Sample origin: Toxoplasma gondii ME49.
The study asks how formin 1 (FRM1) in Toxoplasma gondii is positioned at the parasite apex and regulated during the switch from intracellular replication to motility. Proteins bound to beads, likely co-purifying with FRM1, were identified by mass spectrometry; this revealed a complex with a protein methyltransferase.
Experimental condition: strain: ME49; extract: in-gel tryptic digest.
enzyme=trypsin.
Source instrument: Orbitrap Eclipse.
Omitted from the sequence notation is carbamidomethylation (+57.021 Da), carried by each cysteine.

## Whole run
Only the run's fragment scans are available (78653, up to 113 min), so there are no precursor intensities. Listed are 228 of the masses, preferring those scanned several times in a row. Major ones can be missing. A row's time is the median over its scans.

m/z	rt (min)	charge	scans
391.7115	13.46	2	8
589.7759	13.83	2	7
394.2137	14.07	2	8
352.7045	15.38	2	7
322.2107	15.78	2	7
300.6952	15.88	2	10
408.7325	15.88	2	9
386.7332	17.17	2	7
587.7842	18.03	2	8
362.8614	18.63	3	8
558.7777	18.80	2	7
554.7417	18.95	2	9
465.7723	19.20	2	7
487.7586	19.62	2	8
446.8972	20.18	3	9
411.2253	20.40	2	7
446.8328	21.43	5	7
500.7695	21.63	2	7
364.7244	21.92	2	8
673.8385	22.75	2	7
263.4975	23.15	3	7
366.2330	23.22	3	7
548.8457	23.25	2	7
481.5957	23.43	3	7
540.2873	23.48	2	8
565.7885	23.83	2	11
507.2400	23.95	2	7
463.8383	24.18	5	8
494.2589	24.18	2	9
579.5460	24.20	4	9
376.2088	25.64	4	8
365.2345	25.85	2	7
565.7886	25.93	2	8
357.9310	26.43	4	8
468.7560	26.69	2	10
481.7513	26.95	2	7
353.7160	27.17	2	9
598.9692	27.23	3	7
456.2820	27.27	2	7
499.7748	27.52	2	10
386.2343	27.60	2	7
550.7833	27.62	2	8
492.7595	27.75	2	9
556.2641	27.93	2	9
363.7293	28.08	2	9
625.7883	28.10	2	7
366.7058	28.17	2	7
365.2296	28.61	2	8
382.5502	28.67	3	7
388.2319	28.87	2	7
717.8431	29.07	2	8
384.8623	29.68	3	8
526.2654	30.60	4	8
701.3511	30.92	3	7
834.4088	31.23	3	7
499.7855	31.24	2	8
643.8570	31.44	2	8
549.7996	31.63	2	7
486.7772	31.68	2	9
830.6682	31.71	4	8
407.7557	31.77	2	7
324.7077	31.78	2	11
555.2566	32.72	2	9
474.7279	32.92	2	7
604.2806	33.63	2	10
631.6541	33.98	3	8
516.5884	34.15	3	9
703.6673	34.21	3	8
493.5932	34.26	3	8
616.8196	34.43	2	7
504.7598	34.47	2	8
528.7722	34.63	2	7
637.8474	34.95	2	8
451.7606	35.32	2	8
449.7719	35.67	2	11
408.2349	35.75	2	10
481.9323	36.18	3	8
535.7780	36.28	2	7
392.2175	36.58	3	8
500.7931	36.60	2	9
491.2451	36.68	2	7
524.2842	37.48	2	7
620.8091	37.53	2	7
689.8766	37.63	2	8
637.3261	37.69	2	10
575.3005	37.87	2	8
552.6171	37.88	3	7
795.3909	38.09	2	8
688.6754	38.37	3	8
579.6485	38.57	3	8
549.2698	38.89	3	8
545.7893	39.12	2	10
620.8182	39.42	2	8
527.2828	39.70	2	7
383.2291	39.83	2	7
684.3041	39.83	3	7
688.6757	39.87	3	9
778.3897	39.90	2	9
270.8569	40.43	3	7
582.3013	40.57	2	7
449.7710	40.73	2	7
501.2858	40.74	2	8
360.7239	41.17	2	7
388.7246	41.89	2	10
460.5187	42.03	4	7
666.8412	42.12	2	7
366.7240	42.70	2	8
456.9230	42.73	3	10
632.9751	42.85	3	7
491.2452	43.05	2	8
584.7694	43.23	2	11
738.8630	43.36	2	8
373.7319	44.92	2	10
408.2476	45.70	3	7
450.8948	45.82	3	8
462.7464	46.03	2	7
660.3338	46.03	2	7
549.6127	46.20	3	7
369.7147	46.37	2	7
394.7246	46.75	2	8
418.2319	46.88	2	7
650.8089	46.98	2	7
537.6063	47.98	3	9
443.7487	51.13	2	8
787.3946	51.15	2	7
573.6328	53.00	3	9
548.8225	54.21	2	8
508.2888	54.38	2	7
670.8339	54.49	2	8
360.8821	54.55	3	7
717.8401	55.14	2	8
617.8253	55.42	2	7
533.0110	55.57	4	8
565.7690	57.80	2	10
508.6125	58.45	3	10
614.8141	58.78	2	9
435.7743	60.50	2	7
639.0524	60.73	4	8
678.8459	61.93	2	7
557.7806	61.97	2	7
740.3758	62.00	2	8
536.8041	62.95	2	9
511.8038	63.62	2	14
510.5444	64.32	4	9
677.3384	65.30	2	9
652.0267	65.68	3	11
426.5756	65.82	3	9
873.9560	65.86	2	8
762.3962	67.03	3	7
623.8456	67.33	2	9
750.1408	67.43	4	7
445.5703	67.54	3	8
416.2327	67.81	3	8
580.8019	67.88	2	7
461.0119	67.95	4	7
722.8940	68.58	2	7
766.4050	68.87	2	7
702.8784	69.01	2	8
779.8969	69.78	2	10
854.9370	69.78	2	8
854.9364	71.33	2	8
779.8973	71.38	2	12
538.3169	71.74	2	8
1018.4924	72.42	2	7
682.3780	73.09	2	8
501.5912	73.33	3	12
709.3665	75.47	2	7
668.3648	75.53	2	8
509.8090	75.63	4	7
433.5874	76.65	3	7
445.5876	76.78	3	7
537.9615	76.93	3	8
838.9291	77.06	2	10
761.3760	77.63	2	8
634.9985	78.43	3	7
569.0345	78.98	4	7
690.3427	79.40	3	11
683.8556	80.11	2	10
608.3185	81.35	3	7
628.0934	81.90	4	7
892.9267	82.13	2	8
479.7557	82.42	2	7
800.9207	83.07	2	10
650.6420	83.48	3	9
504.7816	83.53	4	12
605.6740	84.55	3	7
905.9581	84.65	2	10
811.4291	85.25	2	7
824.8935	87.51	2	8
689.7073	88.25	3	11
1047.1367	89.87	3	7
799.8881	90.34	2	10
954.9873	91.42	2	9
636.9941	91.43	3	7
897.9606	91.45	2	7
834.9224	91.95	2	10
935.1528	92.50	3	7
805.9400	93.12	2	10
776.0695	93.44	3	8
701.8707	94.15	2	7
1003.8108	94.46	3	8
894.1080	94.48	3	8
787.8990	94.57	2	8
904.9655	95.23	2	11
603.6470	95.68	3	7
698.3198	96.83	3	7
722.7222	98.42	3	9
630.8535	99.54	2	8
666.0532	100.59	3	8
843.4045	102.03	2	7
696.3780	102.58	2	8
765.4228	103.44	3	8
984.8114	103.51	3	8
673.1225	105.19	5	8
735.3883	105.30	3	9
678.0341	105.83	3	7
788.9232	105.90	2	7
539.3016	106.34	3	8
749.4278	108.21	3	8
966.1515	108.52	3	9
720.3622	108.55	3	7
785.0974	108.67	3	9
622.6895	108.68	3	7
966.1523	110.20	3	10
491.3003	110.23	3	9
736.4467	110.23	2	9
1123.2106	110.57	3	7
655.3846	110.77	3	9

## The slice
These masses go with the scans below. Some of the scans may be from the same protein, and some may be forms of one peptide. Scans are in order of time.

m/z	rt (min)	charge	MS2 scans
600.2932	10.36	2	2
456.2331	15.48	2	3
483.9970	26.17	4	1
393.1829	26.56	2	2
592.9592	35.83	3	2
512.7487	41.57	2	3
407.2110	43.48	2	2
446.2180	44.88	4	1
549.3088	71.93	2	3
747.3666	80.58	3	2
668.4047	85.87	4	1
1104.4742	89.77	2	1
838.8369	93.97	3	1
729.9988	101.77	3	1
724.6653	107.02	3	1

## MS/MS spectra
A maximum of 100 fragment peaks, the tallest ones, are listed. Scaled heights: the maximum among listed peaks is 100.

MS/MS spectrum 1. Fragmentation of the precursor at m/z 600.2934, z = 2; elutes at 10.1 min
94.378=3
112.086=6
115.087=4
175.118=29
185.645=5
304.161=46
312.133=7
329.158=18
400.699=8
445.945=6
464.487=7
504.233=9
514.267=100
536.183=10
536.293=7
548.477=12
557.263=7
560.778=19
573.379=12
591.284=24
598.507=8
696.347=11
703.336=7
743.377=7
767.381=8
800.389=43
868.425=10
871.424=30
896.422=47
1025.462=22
Peaks accounted for: 175.118 is y1; 304.161 is y2; 504.233 is y4; 703.336 is y6; 800.389 is y7; 400.699 is y7^2; 871.424 is y8; 514.267 is y9^2; 329.158 is b3; 696.347 is b7; 767.381 is b8; 896.422 is b9; 1025.462 is b10; 312.133 is b3-17; 868.425 is a9; 591.284 is parent-18^2; 112.086 is imm. R-17
Candidate sequences:
* GDRAPAQAEER (prob. 0.99)
Protein: C3H1-type domain-containing protein (TGRH88_017860, A0A7J6KDC5)

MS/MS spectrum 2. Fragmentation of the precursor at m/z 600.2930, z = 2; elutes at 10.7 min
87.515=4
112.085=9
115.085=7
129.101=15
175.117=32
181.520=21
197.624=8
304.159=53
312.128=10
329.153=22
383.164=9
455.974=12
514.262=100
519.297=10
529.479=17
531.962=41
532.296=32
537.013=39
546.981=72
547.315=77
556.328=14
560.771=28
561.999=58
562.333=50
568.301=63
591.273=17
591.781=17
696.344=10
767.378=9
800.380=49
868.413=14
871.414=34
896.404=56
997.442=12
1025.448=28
Same precursor as scan 1. Recurring here: that scan's b8, b9, b10, y1, y2, y7, y8 and y9^2.
Peaks accounted for: 175.117 is y1; 304.159 is y2; 800.380 is y7; 871.414 is y8; 514.262 is y9^2; 329.153 is b3; 696.344 is b7; 767.378 is b8; 896.404 is b9; 1025.448 is b10; 312.128 is b3-17; 383.164 is b4-17; 868.413 is a9; 591.273 is parent-18^2; 591.781 is parent-17^2; 112.085 is imm. R-17
Candidate sequences:
* GDRAPAQAEER (prob. 0.99)
Protein: C3H1-type domain-containing protein (TGRH88_017860, A0A7J6KDC5)

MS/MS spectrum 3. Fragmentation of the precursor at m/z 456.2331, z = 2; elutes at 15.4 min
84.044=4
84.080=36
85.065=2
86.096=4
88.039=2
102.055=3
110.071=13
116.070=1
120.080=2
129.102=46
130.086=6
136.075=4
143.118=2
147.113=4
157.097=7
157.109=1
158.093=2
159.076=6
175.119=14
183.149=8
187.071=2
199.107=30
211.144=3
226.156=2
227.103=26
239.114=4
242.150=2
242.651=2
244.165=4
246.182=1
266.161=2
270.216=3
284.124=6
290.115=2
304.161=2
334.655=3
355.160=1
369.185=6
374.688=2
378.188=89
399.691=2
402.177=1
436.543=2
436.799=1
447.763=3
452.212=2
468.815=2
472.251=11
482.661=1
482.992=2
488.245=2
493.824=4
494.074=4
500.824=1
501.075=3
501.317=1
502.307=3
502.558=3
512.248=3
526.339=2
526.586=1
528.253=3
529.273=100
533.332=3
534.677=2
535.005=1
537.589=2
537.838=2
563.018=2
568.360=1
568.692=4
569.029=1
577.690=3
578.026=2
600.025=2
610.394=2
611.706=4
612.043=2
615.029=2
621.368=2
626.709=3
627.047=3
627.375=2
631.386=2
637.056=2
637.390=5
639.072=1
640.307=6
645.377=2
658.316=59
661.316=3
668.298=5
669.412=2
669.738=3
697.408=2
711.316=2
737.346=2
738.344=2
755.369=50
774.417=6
Peaks accounted for: 175.119 is y1; 304.161 is y2; 472.251 is y4; 529.273 is y5; 658.316 is y6; 755.369 is y7; 378.188 is y7^2; 157.097 is b2; 737.346 is b8; 157.109 is y1-18; 158.093 is y1-17; 512.248 is y5-17; 640.307 is y6-18; 738.344 is y7-17; 369.185 is y7-18^2; 129.102 is a2; 226.156 is a3; 159.076 is int EG-28; 187.071 is int EG; 199.107 is int PE-28; 227.103 is int PE; 284.124 is int PEG; 355.160 is int EGPA; 452.212 is int PEGPA; 84.044 is imm. E-18; 102.055 is imm. E
Candidate sequences:
* GVPEGPAER (prob. 0.99)
Protein: C3H1-type domain-containing protein (TGRH88_017860, A0A7J6KDC5)

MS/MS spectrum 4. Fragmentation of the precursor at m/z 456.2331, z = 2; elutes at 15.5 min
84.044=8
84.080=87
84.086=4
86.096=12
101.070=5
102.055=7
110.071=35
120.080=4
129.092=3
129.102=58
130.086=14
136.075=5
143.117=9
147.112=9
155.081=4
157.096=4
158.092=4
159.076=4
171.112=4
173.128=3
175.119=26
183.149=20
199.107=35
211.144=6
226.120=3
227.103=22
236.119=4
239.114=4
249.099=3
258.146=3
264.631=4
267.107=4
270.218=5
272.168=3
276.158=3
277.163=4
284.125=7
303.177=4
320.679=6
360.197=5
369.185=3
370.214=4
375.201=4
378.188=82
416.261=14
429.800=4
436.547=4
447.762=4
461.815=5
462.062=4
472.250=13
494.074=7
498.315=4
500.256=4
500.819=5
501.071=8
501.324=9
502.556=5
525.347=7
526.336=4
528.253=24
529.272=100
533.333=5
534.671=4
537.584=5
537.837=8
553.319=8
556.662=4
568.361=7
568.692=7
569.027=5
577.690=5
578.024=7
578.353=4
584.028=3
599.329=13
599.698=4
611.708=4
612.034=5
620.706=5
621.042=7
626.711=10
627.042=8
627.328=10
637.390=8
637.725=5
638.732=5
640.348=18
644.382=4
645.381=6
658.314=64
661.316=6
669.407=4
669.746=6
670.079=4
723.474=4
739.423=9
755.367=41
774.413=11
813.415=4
Same precursor as scan 3 and at about the same time. Recurring here: that scan's b2, y1, y4, y5, y6, y7 and y7^2.
Peaks accounted for: 175.119 is y1; 375.201 is y3; 472.250 is y4; 529.272 is y5; 658.314 is y6; 755.367 is y7; 378.188 is y7^2; 157.096 is b2; 158.092 is y1-17; 369.185 is y7-18^2; 129.102 is a2; 226.120 is int GPA; 284.125 is int PEG; 84.044 is imm. E-18; 102.055 is imm. E
Candidate sequences:
* GVPEGPAER (prob. 0.99)
Protein: C3H1-type domain-containing protein (TGRH88_017860, A0A7J6KDC5)

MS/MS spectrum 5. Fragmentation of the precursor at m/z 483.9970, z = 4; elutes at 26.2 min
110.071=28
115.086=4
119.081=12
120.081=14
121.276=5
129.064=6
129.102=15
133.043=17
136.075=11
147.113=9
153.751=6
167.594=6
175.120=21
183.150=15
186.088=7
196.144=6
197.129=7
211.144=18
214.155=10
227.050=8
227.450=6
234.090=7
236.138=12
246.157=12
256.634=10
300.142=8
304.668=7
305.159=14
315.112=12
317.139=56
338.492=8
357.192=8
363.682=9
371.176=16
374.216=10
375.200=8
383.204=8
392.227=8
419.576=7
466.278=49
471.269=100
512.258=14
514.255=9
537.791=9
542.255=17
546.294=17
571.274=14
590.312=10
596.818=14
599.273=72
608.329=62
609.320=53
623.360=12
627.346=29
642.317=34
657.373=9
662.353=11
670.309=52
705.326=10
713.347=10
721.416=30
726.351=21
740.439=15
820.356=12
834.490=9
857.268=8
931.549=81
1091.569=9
Peaks accounted for: 175.120 is y1; 374.216 is y3; 471.269 is y4; 236.138 is y4^2; 608.329 is y5; 304.668 is y5^2; 721.416 is y6; 834.490 is y7; 931.549 is y8; 466.278 is y8^2; 546.294 is y9^2; 596.818 is y10^2; 317.139 is b2; 542.255 is b5; 599.273 is b6; 300.142 is b6^2; 670.309 is b7; 371.176 is b8^2; 357.192 is y3-17; 514.255 is a5; 642.317 is a7; 183.150 is int PL-28; 186.088 is int AGG; 211.144 is int PL; 110.071 is imm. H; 133.043 is imm. C(cam)
Candidate sequences:
* RCPAGGAATCPLLHPAQR (prob. 0.99)
Protein: C3H1-type domain-containing protein (TGRH88_017860, A0A7J6KDC5)

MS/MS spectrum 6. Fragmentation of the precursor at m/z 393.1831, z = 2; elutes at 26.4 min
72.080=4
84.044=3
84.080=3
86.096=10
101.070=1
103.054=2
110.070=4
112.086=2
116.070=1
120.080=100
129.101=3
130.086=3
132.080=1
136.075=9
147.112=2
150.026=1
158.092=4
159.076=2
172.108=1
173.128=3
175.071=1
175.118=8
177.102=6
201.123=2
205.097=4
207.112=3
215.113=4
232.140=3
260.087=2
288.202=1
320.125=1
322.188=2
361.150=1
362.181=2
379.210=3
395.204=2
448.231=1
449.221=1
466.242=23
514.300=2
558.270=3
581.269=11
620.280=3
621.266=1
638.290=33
Peaks accounted for: 175.118 is y1; 232.140 is y2; 379.210 is y3; 466.242 is y4; 581.269 is y5; 638.290 is y6; 205.097 is b2; 320.125 is b3; 158.092 is y1-17; 215.113 is y2-17; 362.181 is y3-17; 448.231 is y4-18; 449.221 is y4-17; 620.280 is y6-18; 621.266 is y6-17; 177.102 is a2; 260.087 is int GDS; 112.086 is imm. R-17; 120.080 is imm. F
Candidate sequences:
* FGDSFGR (prob. 0.99)
Protein: C3H1-type domain-containing protein (TGRH88_017860, A0A7J6KDC5)

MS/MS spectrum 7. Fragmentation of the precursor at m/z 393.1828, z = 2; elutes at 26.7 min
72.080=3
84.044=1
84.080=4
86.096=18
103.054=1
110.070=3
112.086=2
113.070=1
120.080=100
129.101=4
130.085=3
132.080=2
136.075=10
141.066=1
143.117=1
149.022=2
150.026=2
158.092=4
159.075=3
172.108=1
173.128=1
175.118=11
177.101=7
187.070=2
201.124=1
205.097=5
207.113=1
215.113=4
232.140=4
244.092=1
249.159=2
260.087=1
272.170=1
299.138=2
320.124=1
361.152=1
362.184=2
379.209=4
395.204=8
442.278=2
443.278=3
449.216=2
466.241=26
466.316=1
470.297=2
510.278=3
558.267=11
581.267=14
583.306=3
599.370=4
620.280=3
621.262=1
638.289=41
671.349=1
Same precursor as scan 6 and at about the same time. Recurring here: scan 6's b2, b3, y1, y2, y3, y4, y5 and y6.
Peaks accounted for: 175.118 is y1; 232.140 is y2; 379.209 is y3; 466.241 is y4; 581.267 is y5; 638.289 is y6; 205.097 is b2; 320.124 is b3; 158.092 is y1-17; 215.113 is y2-17; 362.184 is y3-17; 449.216 is y4-17; 620.280 is y6-18; 621.262 is y6-17; 177.101 is a2; 260.087 is int GDS; 112.086 is imm. R-17; 120.080 is imm. F
Candidate sequences:
* FGDSFGR (prob. 0.99)
Protein: C3H1-type domain-containing protein (TGRH88_017860, A0A7J6KDC5)

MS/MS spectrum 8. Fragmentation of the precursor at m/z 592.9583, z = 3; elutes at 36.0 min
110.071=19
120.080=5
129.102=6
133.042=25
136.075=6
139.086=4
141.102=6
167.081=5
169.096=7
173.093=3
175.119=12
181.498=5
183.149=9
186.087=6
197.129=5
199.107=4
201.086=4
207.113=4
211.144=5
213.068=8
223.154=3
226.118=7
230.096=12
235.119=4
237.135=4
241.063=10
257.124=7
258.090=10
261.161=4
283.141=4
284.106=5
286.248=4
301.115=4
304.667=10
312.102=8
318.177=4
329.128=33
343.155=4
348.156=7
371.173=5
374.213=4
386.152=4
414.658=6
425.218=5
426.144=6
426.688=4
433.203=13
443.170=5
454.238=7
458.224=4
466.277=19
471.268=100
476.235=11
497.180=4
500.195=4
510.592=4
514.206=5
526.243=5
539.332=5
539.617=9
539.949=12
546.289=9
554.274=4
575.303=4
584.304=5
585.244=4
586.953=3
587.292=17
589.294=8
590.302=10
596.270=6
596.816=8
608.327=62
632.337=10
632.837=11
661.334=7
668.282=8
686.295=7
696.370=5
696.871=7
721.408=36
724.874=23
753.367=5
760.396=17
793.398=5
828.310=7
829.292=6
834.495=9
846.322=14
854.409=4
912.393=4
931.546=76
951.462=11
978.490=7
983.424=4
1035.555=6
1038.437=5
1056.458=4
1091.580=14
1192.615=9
Against scan 5, this peptide measures about 156.11 Da lighter. The peaks in common include that scan's y5, y5^2, y6, y7, y8, y8^2, y9^2 and y10^2. Moved by the same mass: scan 5's b5 to 386.152 (b4 here), b6 to 443.170 (b5 here), b7 to 514.206 (b6 here).
Peaks accounted for: 175.119 is y1; 374.213 is y3; 471.268 is y4; 608.327 is y5; 304.667 is y5^2; 721.408 is y6; 834.495 is y7; 931.546 is y8; 466.277 is y8^2; 1091.580 is y9; 546.289 is y9^2; 1192.615 is y10; 596.816 is y10^2; 632.337 is y11^2; 696.370 is y13^2; 724.874 is y14^2; 760.396 is y15^2; 539.617 is y16^3; 258.090 is b2; 329.128 is b3; 386.152 is b4; 443.170 is b5; 514.206 is b6; 585.244 is b7; 686.295 is b8; 846.322 is b9; 1056.458 is b11; 454.238 is y4-17; 668.282 is b8-18; 828.310 is b9-18; 1038.437 is b11-18; 133.042 is a1; 230.096 is a2; 586.953 is parent-18^3; 141.102 is int PA-28; 169.096 is int PA; 173.093 is int AT; 183.149 is int PL-28; 186.087 is int AGG; 211.144 is int PL; 226.118 is int PAG; 235.119 is int HP; 257.124 is int AGGA; 283.141 is int PAGG; 371.173 is int CPL; 110.071 is imm. H; 539.949 is y16^3 M+1; 632.837 is y11^2 M+1; 696.871 is y13^2 M+1
Candidate sequences:
* CPAGGAATCPLLHPAQR (prob. 0.99)
Protein: C3H1-type domain-containing protein (TGRH88_017860, A0A7J6KDC5)

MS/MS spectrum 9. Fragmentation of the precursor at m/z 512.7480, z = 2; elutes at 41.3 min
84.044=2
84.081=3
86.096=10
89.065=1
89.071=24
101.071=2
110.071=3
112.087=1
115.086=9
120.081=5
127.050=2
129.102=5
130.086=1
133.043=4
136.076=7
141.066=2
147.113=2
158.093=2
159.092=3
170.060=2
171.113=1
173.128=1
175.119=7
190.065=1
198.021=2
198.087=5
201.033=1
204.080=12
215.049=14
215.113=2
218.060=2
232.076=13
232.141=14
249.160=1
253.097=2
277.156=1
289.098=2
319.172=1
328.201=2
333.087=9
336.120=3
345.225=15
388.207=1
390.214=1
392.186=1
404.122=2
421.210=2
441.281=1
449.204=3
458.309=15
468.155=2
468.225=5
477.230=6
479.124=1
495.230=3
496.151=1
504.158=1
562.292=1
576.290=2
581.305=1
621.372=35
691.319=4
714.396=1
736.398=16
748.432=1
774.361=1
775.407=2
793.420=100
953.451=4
Peaks accounted for: 175.119 is y1; 232.141 is y2; 345.225 is y3; 458.309 is y4; 621.372 is y5; 736.398 is y6; 793.420 is y7; 953.451 is y8; 477.230 is y8^2; 232.076 is b2; 289.098 is b3; 404.122 is b4; 158.093 is y1-17; 215.113 is y2-17; 328.201 is y3-17; 441.281 is y4-17; 775.407 is y7-18; 388.207 is y7-18^2; 468.225 is y8-18^2; 204.080 is a2; 171.113 is int LG; 190.065 is int CG-28; 218.060 is int CG; 249.160 is int YL-28; 277.156 is int YL; 333.087 is int CGD; 336.120 is int GDY; 392.186 is int DYL; 449.204 is int GDYL; 496.151 is int CGDY; 86.096 is imm. L/I; 112.087 is imm. R-17; 133.043 is imm. C(cam); 136.076 is imm. Y
Candidate sequences:
* ACGDYLLGR (prob. 0.99)
Protein: C3H1-type domain-containing protein (TGRH88_017860, A0A7J6KDC5)

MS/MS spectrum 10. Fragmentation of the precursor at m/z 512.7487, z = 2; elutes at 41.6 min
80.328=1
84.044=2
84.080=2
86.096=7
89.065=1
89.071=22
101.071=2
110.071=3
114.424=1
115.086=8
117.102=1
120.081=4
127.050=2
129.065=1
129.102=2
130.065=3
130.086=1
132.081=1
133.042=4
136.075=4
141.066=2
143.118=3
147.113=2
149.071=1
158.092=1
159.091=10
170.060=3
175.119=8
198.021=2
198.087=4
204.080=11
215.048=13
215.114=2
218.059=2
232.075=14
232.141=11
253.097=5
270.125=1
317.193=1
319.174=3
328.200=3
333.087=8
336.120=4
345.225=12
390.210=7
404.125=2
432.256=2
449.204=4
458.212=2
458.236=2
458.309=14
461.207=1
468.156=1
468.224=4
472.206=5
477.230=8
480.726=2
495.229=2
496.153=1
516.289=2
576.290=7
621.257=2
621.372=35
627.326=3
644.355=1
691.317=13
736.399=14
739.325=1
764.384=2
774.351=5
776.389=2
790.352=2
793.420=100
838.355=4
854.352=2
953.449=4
The same precursor as scan 9 and at about the same time. The peaks in common include that scan's y2, y3, y4, y5, y6, y7, y8 and y8^2.
Peaks accounted for: 175.119 is y1; 232.141 is y2; 345.225 is y3; 458.309 is y4; 621.372 is y5; 736.399 is y6; 793.420 is y7; 953.449 is y8; 477.230 is y8^2; 232.075 is b2; 404.125 is b4; 158.092 is y1-17; 215.114 is y2-17; 328.200 is y3-17; 776.389 is y7-17; 468.224 is y8-18^2; 204.080 is a2; 218.059 is int CG; 333.087 is int CGD; 336.120 is int GDY; 449.204 is int GDYL; 496.153 is int CGDY; 86.096 is imm. L/I; 133.042 is imm. C(cam); 136.075 is imm. Y
Candidate sequences:
* ACGDYLLGR (prob. 0.99)
Protein: C3H1-type domain-containing protein (TGRH88_017860, A0A7J6KDC5)
Further peaks fit a co-eluting peptide: WM[Oxidation]DWASGR, charge 2, m/z 512.72; its peaks: 319.174 is y3; 390.210 is y4; 576.290 is y5; 691.317 is y6; 838.355 is y7

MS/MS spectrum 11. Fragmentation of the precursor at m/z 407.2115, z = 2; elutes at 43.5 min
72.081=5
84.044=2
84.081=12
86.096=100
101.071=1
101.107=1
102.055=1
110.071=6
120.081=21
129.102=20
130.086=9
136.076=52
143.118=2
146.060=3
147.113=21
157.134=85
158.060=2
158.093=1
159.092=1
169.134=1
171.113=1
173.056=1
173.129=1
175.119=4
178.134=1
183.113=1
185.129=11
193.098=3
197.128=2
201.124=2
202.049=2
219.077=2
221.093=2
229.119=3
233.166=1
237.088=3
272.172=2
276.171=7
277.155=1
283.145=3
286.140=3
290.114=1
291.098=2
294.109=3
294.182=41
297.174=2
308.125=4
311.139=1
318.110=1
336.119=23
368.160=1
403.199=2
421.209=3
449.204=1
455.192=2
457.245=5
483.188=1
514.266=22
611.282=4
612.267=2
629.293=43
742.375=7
Peaks accounted for: 147.113 is y1; 294.182 is y2; 457.245 is y3; 514.266 is y4; 629.293 is y5; 742.375 is y6; 185.129 is b2; 129.102 is y1-18; 130.086 is y1-17; 276.171 is y2-18; 277.155 is y2-17; 611.282 is y5-18; 612.267 is y5-17; 157.134 is a2; 173.056 is int DG; 193.098 is int GY-28; 201.124 is int LD-28; 221.093 is int GY; 229.119 is int LD; 283.145 is int YF-28; 286.140 is int LDG; 311.139 is int YF; 336.119 is int DGY; 368.160 is int GYF; 449.204 is int LDGY; 483.188 is int DGYF; 84.081 is imm. K-17; 86.096 is imm. L/I; 101.107 is imm. K; 120.081 is imm. F; 136.076 is imm. Y
Candidate sequences:
* ALDGYFK (prob. 0.99)
Protein: C3H1-type domain-containing protein (TGRH88_017860, A0A7J6KDC5)

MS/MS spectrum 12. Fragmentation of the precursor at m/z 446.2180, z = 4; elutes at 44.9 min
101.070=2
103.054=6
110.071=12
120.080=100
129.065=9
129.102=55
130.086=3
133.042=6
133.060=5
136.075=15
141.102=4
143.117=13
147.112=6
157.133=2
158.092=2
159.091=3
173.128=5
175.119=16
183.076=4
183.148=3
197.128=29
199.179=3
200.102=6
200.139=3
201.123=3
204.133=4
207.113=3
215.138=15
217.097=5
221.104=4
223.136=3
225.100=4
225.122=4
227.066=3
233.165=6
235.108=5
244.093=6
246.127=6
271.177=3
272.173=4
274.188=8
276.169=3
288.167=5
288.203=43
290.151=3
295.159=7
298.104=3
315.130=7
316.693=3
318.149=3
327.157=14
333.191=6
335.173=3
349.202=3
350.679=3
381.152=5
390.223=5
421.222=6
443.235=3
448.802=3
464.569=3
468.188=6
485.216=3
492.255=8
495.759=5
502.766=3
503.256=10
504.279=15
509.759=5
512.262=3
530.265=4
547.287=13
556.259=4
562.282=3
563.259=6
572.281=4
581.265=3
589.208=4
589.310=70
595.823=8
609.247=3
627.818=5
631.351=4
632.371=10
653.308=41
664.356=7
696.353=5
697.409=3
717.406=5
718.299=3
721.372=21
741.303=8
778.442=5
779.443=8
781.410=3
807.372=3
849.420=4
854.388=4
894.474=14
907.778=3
Peaks accounted for: 175.119 is y1; 485.216 is y3; 556.259 is y4; 653.308 is y5; 327.157 is y5^2; 781.410 is y6; 894.474 is y7; 627.818 is y10^2; 696.353 is y11^2; 464.569 is y11^3; 158.092 is y1-17; 421.222 is y3-64; 468.188 is y3-17; 492.255 is y4-64; 589.310 is y5-64; 295.159 is y5-64^2; 717.406 is y6-64; 595.823 is y10-64^2; 235.108 is a2; 381.152 is int DQH; 101.070 is imm. Q; 110.071 is imm. H; 120.080 is imm. F; 133.042 is imm. C(cam); 136.075 is imm. Y
Candidate sequences:
* FDQHSLCLKPAYM[Oxidation]R (prob. 0.99)
Protein: C3H1-type domain-containing protein (TGRH88_017860, A0A7J6KDC5)

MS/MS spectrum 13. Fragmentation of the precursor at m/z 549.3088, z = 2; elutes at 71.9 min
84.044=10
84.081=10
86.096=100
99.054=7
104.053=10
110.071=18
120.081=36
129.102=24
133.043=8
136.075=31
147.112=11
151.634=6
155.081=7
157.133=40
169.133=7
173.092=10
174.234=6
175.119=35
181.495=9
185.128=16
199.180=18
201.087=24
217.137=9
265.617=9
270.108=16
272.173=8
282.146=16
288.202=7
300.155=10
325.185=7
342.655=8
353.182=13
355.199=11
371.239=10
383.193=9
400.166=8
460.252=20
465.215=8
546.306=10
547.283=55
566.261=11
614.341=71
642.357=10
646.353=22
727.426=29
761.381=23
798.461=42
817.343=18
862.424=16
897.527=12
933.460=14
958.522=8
Peaks accounted for: 175.119 is y1; 272.173 is y2; 371.239 is y3; 614.341 is y5; 727.426 is y6; 798.461 is y7; 897.527 is y8; 201.087 is b2; 300.155 is b3; 282.146 is b3-18; 353.182 is b4-18; 173.092 is a2; 84.044 is imm. E-18; 86.096 is imm. L/I
Candidate sequences:
* EAVALGWVPR (prob. 0.99)
Protein: C3H1-type domain-containing protein (TGRH88_017860, A0A7J6KDC5)

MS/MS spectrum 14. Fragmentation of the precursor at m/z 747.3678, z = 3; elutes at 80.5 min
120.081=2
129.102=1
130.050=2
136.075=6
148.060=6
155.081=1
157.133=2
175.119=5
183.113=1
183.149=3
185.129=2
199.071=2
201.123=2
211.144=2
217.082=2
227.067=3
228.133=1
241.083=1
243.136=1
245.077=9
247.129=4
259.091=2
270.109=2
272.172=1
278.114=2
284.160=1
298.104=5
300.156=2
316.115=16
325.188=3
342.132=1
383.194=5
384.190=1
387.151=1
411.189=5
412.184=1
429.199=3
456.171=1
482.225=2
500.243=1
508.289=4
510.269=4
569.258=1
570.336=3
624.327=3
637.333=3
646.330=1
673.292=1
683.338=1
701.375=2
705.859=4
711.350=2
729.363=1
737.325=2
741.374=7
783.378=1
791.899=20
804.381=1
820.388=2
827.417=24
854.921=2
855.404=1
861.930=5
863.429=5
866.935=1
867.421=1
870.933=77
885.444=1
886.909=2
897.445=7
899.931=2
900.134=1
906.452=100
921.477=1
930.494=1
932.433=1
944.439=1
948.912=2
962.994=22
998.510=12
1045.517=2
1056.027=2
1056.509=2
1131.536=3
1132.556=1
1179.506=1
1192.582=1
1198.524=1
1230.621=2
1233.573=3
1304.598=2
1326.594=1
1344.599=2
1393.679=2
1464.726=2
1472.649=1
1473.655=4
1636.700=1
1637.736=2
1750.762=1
Peaks accounted for: 175.119 is y1; 508.289 is y4; 637.333 is y5; 863.429 is y7; 510.269 is y8^2; 624.327 is y10^2; 705.859 is y11^2; 741.374 is y12^2; 791.899 is y13^2; 827.417 is y14^2; 870.933 is y15^2; 906.452 is y16^2; 962.994 is y17^2; 998.510 is y18^2; 1056.027 is y19^2; 245.077 is b2; 316.115 is b3; 429.199 is b4; 1131.536 is y9-17; 1230.621 is y10-17; 1393.679 is y11-17; 1464.726 is y12-17; 861.930 is y15-18^2; 897.445 is y16-18^2; 227.067 is b2-18; 298.104 is b3-18; 411.189 is b4-18; 482.225 is b5-18; 569.258 is b6-18; 217.082 is a2; 157.133 is int AL-28; 185.129 is int AL; 241.083 is int EE-18; 259.091 is int EE; 300.156 is int DAL; 136.075 is imm. Y
Candidate sequences:
* EDALASATAYVERPEEYGLR (prob. 0.99)
Protein: C3H1-type domain-containing protein (TGRH88_017860, A0A7J6KDC5)

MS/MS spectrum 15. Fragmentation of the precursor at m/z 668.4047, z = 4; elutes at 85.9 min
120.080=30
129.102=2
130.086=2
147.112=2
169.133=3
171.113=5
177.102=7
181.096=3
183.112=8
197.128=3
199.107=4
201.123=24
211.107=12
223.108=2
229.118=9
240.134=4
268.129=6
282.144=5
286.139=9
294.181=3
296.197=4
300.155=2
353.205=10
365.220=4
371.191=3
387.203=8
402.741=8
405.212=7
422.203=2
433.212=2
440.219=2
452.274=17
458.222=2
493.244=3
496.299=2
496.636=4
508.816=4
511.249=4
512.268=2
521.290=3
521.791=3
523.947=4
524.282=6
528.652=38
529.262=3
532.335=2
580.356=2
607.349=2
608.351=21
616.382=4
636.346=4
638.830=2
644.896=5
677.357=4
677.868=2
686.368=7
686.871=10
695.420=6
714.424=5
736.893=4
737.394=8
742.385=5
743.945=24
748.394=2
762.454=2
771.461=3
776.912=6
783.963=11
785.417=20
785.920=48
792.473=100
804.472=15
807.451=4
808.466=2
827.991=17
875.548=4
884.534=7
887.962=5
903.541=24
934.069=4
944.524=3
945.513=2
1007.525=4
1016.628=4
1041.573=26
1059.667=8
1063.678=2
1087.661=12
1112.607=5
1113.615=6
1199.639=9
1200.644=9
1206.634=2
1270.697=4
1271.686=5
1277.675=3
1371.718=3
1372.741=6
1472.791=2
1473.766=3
Peaks accounted for: 1063.678 is y9; 532.335 is y9^2; 616.382 is y11^2; 644.896 is y12^2; 695.420 is y13^2; 743.945 is y14^2; 496.299 is y14^3; 792.473 is y15^2; 528.652 is y15^3; 827.991 is y16^2; 884.534 is y17^2; 934.069 is y18^2; 608.351 is b6; 353.205 is b7^2; 804.472 is b8; 402.741 is b8^2; 903.541 is b9; 452.274 is b9^2; 1016.628 is b10; 508.816 is b10^2; 1087.661 is b11; 783.963 is y15-17^2; 580.356 is a6; 875.548 is a9; 1059.667 is a11; 169.133 is int PV-28; 171.113 is int PT-28; 181.096 is int PT-18; 197.128 is int PV; 199.107 is int PT; 282.144 is int PSP; 296.197 is int VPV; 496.636 is y14^3 M+1
Candidate sequences:
* RAPSPVPVVLAPPTGPAPQIAILRPR (prob. 0.90)
Protein: C3H1-type domain-containing protein (TGRH88_017860, A0A7J6KDC5)
Further peaks fit a co-eluting peptide: EVGFPTTASAPHSILEAFK, charge 3, m/z 668.01; its peaks: 147.112 is y1; 229.118 is b2; 286.139 is b3; 294.181 is y2; 365.220 is y3; 607.349 is y5; 944.524 is y8; 1041.573 is y9; 1112.607 is y10; 1199.639 is y11; 1371.718 is y13

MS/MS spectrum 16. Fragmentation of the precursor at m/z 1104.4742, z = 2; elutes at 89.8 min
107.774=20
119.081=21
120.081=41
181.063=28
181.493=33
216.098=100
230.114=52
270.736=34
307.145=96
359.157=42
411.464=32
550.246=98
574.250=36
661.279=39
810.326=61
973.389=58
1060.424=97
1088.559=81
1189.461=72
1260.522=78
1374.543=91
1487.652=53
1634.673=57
Peaks accounted for: 307.145 is y2; 550.246 is y4; 810.326 is y6; 973.389 is y7; 1060.424 is y8; 1189.461 is y9; 1260.522 is y10; 1374.543 is y11; 1487.652 is y12; 1634.673 is y13; 216.098 is b2; 574.250 is b5; 661.279 is y5-18; 230.114 is int QT; 359.157 is int TQE; 120.081 is imm. F
Candidate sequences:
* SQTQEFLNAESYMEGWCK (prob. 0.99)
Protein: C3H1-type domain-containing protein (TGRH88_017860, A0A7J6KDC5)

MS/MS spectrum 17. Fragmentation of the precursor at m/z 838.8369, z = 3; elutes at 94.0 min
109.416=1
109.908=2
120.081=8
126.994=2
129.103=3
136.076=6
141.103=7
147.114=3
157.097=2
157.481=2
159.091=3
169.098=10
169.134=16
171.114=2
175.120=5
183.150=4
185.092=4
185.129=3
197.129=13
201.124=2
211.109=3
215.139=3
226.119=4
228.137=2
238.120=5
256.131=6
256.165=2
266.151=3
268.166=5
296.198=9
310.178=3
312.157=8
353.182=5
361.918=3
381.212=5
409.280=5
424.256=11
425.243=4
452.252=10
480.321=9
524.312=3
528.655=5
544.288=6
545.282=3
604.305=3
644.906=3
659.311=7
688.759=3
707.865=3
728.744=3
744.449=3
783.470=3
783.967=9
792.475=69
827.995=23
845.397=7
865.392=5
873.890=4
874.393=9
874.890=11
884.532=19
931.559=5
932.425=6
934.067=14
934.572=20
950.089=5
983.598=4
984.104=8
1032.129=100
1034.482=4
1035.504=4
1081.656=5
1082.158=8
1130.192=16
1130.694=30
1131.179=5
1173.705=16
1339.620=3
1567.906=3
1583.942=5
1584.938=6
Compared with scan 15, the neutral mass is about 156.10 Da lighter. Recurring here: that scan's y12^2, y15^2, y16^2, y17^2 and y18^2. Shifted by that mass: scan 15's b6 to 452.252 (b5 here), b11 to 931.559 (b10 here).
Peaks accounted for: 175.120 is y1; 644.906 is y12^2; 1583.942 is y15; 792.475 is y15^2; 827.995 is y16^2; 884.532 is y17^2; 934.067 is y18^2; 983.598 is y19^2; 1032.129 is y20^2; 1081.656 is y21^2; 1130.192 is y22^2; 1173.705 is y23^2; 169.098 is b2; 256.131 is b3; 353.182 is b4; 452.252 is b5; 931.559 is b10; 783.470 is y15-18^2; 783.967 is y15-17^2; 238.120 is b3-18; 141.103 is a2; 228.137 is a3; 424.256 is a5; 157.097 is int PS-28; 169.134 is int PV-28; 185.092 is int PS; 185.129 is int LA; 197.129 is int PV; 226.119 is int PQ; 266.151 is int APP; 296.198 is int VPV; 381.212 is int PSPV; 409.280 is int PVVL; 480.321 is int PVVLA; 934.572 is y18^2 M+1; 984.104 is y19^2 M+1; 1082.158 is y21^2 M+1; 1130.694 is y22^2 M+1; 1584.938 is y15 M+1
Candidate sequences:
* APSPVPVVLAPPTGPAPQIAILRPR (prob. 0.90)
Protein: C3H1-type domain-containing protein (TGRH88_017860, A0A7J6KDC5)

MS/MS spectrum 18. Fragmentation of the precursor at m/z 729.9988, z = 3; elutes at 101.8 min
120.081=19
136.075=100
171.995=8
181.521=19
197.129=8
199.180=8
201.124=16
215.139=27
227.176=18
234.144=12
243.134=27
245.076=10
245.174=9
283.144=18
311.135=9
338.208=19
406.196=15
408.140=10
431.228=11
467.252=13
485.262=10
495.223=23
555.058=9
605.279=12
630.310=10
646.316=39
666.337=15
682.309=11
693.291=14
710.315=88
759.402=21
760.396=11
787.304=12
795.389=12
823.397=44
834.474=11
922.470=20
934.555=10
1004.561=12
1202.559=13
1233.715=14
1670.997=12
Peaks accounted for: 234.144 is y2; 495.223 is y4; 710.315 is y6; 823.397 is y7; 243.134 is b2; 485.262 is b4; 795.389 is b6; 431.228 is y4-64; 605.279 is y5-18; 646.316 is y6-64; 693.291 is y6-17; 759.402 is y7-64; 338.208 is b3-18; 467.252 is b4-18; 630.310 is b5-18; 215.139 is a2; 199.180 is int LI-28; 201.124 is int LS; 227.176 is int LI; 245.076 is int DE; 406.196 is int IEY; 408.140 is int YDE; 120.081 is imm. F; 136.075 is imm. Y
Candidate sequences:
* ELIEYFYDEYLSQNM[Oxidation]SK (prob. 0.90)
Protein: C3H1-type domain-containing protein (TGRH88_017860, A0A7J6KDC5)

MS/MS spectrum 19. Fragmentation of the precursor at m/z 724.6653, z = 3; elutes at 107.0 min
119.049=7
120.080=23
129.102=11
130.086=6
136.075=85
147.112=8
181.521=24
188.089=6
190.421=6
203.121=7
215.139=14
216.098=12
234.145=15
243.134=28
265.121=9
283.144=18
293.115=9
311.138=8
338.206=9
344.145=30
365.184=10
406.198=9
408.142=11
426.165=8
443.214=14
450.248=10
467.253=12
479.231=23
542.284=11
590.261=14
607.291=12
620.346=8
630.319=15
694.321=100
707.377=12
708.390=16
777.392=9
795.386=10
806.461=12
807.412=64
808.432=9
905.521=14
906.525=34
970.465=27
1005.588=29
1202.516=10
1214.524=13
Compared with scan 18, this peptide measures about 16.00 Da lighter. Recurring here: scan 18's b2, b6 and y2. Moved by the same mass: scan 18's y4 to 479.231, y6 to 694.321, y7 to 807.412.
Peaks accounted for: 147.112 is y1; 234.145 is y2; 365.184 is y3; 479.231 is y4; 607.291 is y5; 694.321 is y6; 807.412 is y7; 970.465 is y8; 1214.524 is y10; 243.134 is b2; 795.386 is b6; 1202.516 is b9; 129.102 is y1-18; 130.086 is y1-17; 590.261 is y5-17; 338.206 is b3-18; 467.253 is b4-18; 630.319 is b5-18; 777.392 is b6-18; 215.139 is a2; 216.098 is int SQ; 265.121 is int EY-28; 283.144 is int YF-28; 293.115 is int EY; 311.138 is int YF; 406.198 is int IEY; 408.142 is int YDE; 426.165 is int FYD; 120.080 is imm. F; 136.075 is imm. Y
Candidate sequences:
* ELIEYFYDEYLSQNMSK (prob. 0.99)
Protein: C3H1-type domain-containing protein (TGRH88_017860, A0A7J6KDC5)

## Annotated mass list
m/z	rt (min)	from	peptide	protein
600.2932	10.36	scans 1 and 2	GDRAPAQAEER	C3H1-type domain-containing protein (A0A7J6KDC5)
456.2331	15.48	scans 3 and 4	GVPEGPAER	C3H1-type domain-containing protein (A0A7J6KDC5)
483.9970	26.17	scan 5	RCPAGGAATCPLLHPAQR	C3H1-type domain-containing protein (A0A7J6KDC5)
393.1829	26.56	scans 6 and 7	FGDSFGR	C3H1-type domain-containing protein (A0A7J6KDC5)
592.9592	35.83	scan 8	CPAGGAATCPLLHPAQR	C3H1-type domain-containing protein (A0A7J6KDC5)
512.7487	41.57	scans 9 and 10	ACGDYLLGR	C3H1-type domain-containing protein (A0A7J6KDC5)
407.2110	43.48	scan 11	ALDGYFK	C3H1-type domain-containing protein (A0A7J6KDC5)
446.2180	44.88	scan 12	FDQHSLCLKPAYM[Oxidation]R	C3H1-type domain-containing protein (A0A7J6KDC5)
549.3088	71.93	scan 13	EAVALGWVPR	C3H1-type domain-containing protein (A0A7J6KDC5)
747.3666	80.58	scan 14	EDALASATAYVERPEEYGLR	C3H1-type domain-containing protein (A0A7J6KDC5)
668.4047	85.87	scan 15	RAPSPVPVVLAPPTGPAPQIAILRPR	C3H1-type domain-containing protein (A0A7J6KDC5)
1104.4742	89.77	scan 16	SQTQEFLNAESYMEGWCK	C3H1-type domain-containing protein (A0A7J6KDC5)
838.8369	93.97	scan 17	APSPVPVVLAPPTGPAPQIAILRPR	C3H1-type domain-containing protein (A0A7J6KDC5)
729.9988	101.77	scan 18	ELIEYFYDEYLSQNM[Oxidation]SK	C3H1-type domain-containing protein (A0A7J6KDC5)
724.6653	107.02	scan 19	ELIEYFYDEYLSQNMSK	C3H1-type domain-containing protein (A0A7J6KDC5)

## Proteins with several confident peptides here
- Scans 1, 2, 3, 4, 5, 6, 7, 8, 9, 10, 11, 12, 13, 14, 15, 16, 17, 18 and 19: 14 peptides of C3H1-type domain-containing protein (TGRH88_017860, A0A7J6KDC5). These scans cover residues 1117-1151, 1185-1191, 1204-1230, 1235-1258, 1293-1303, 1336-1360 and 1362-1398 of its 1403 residues.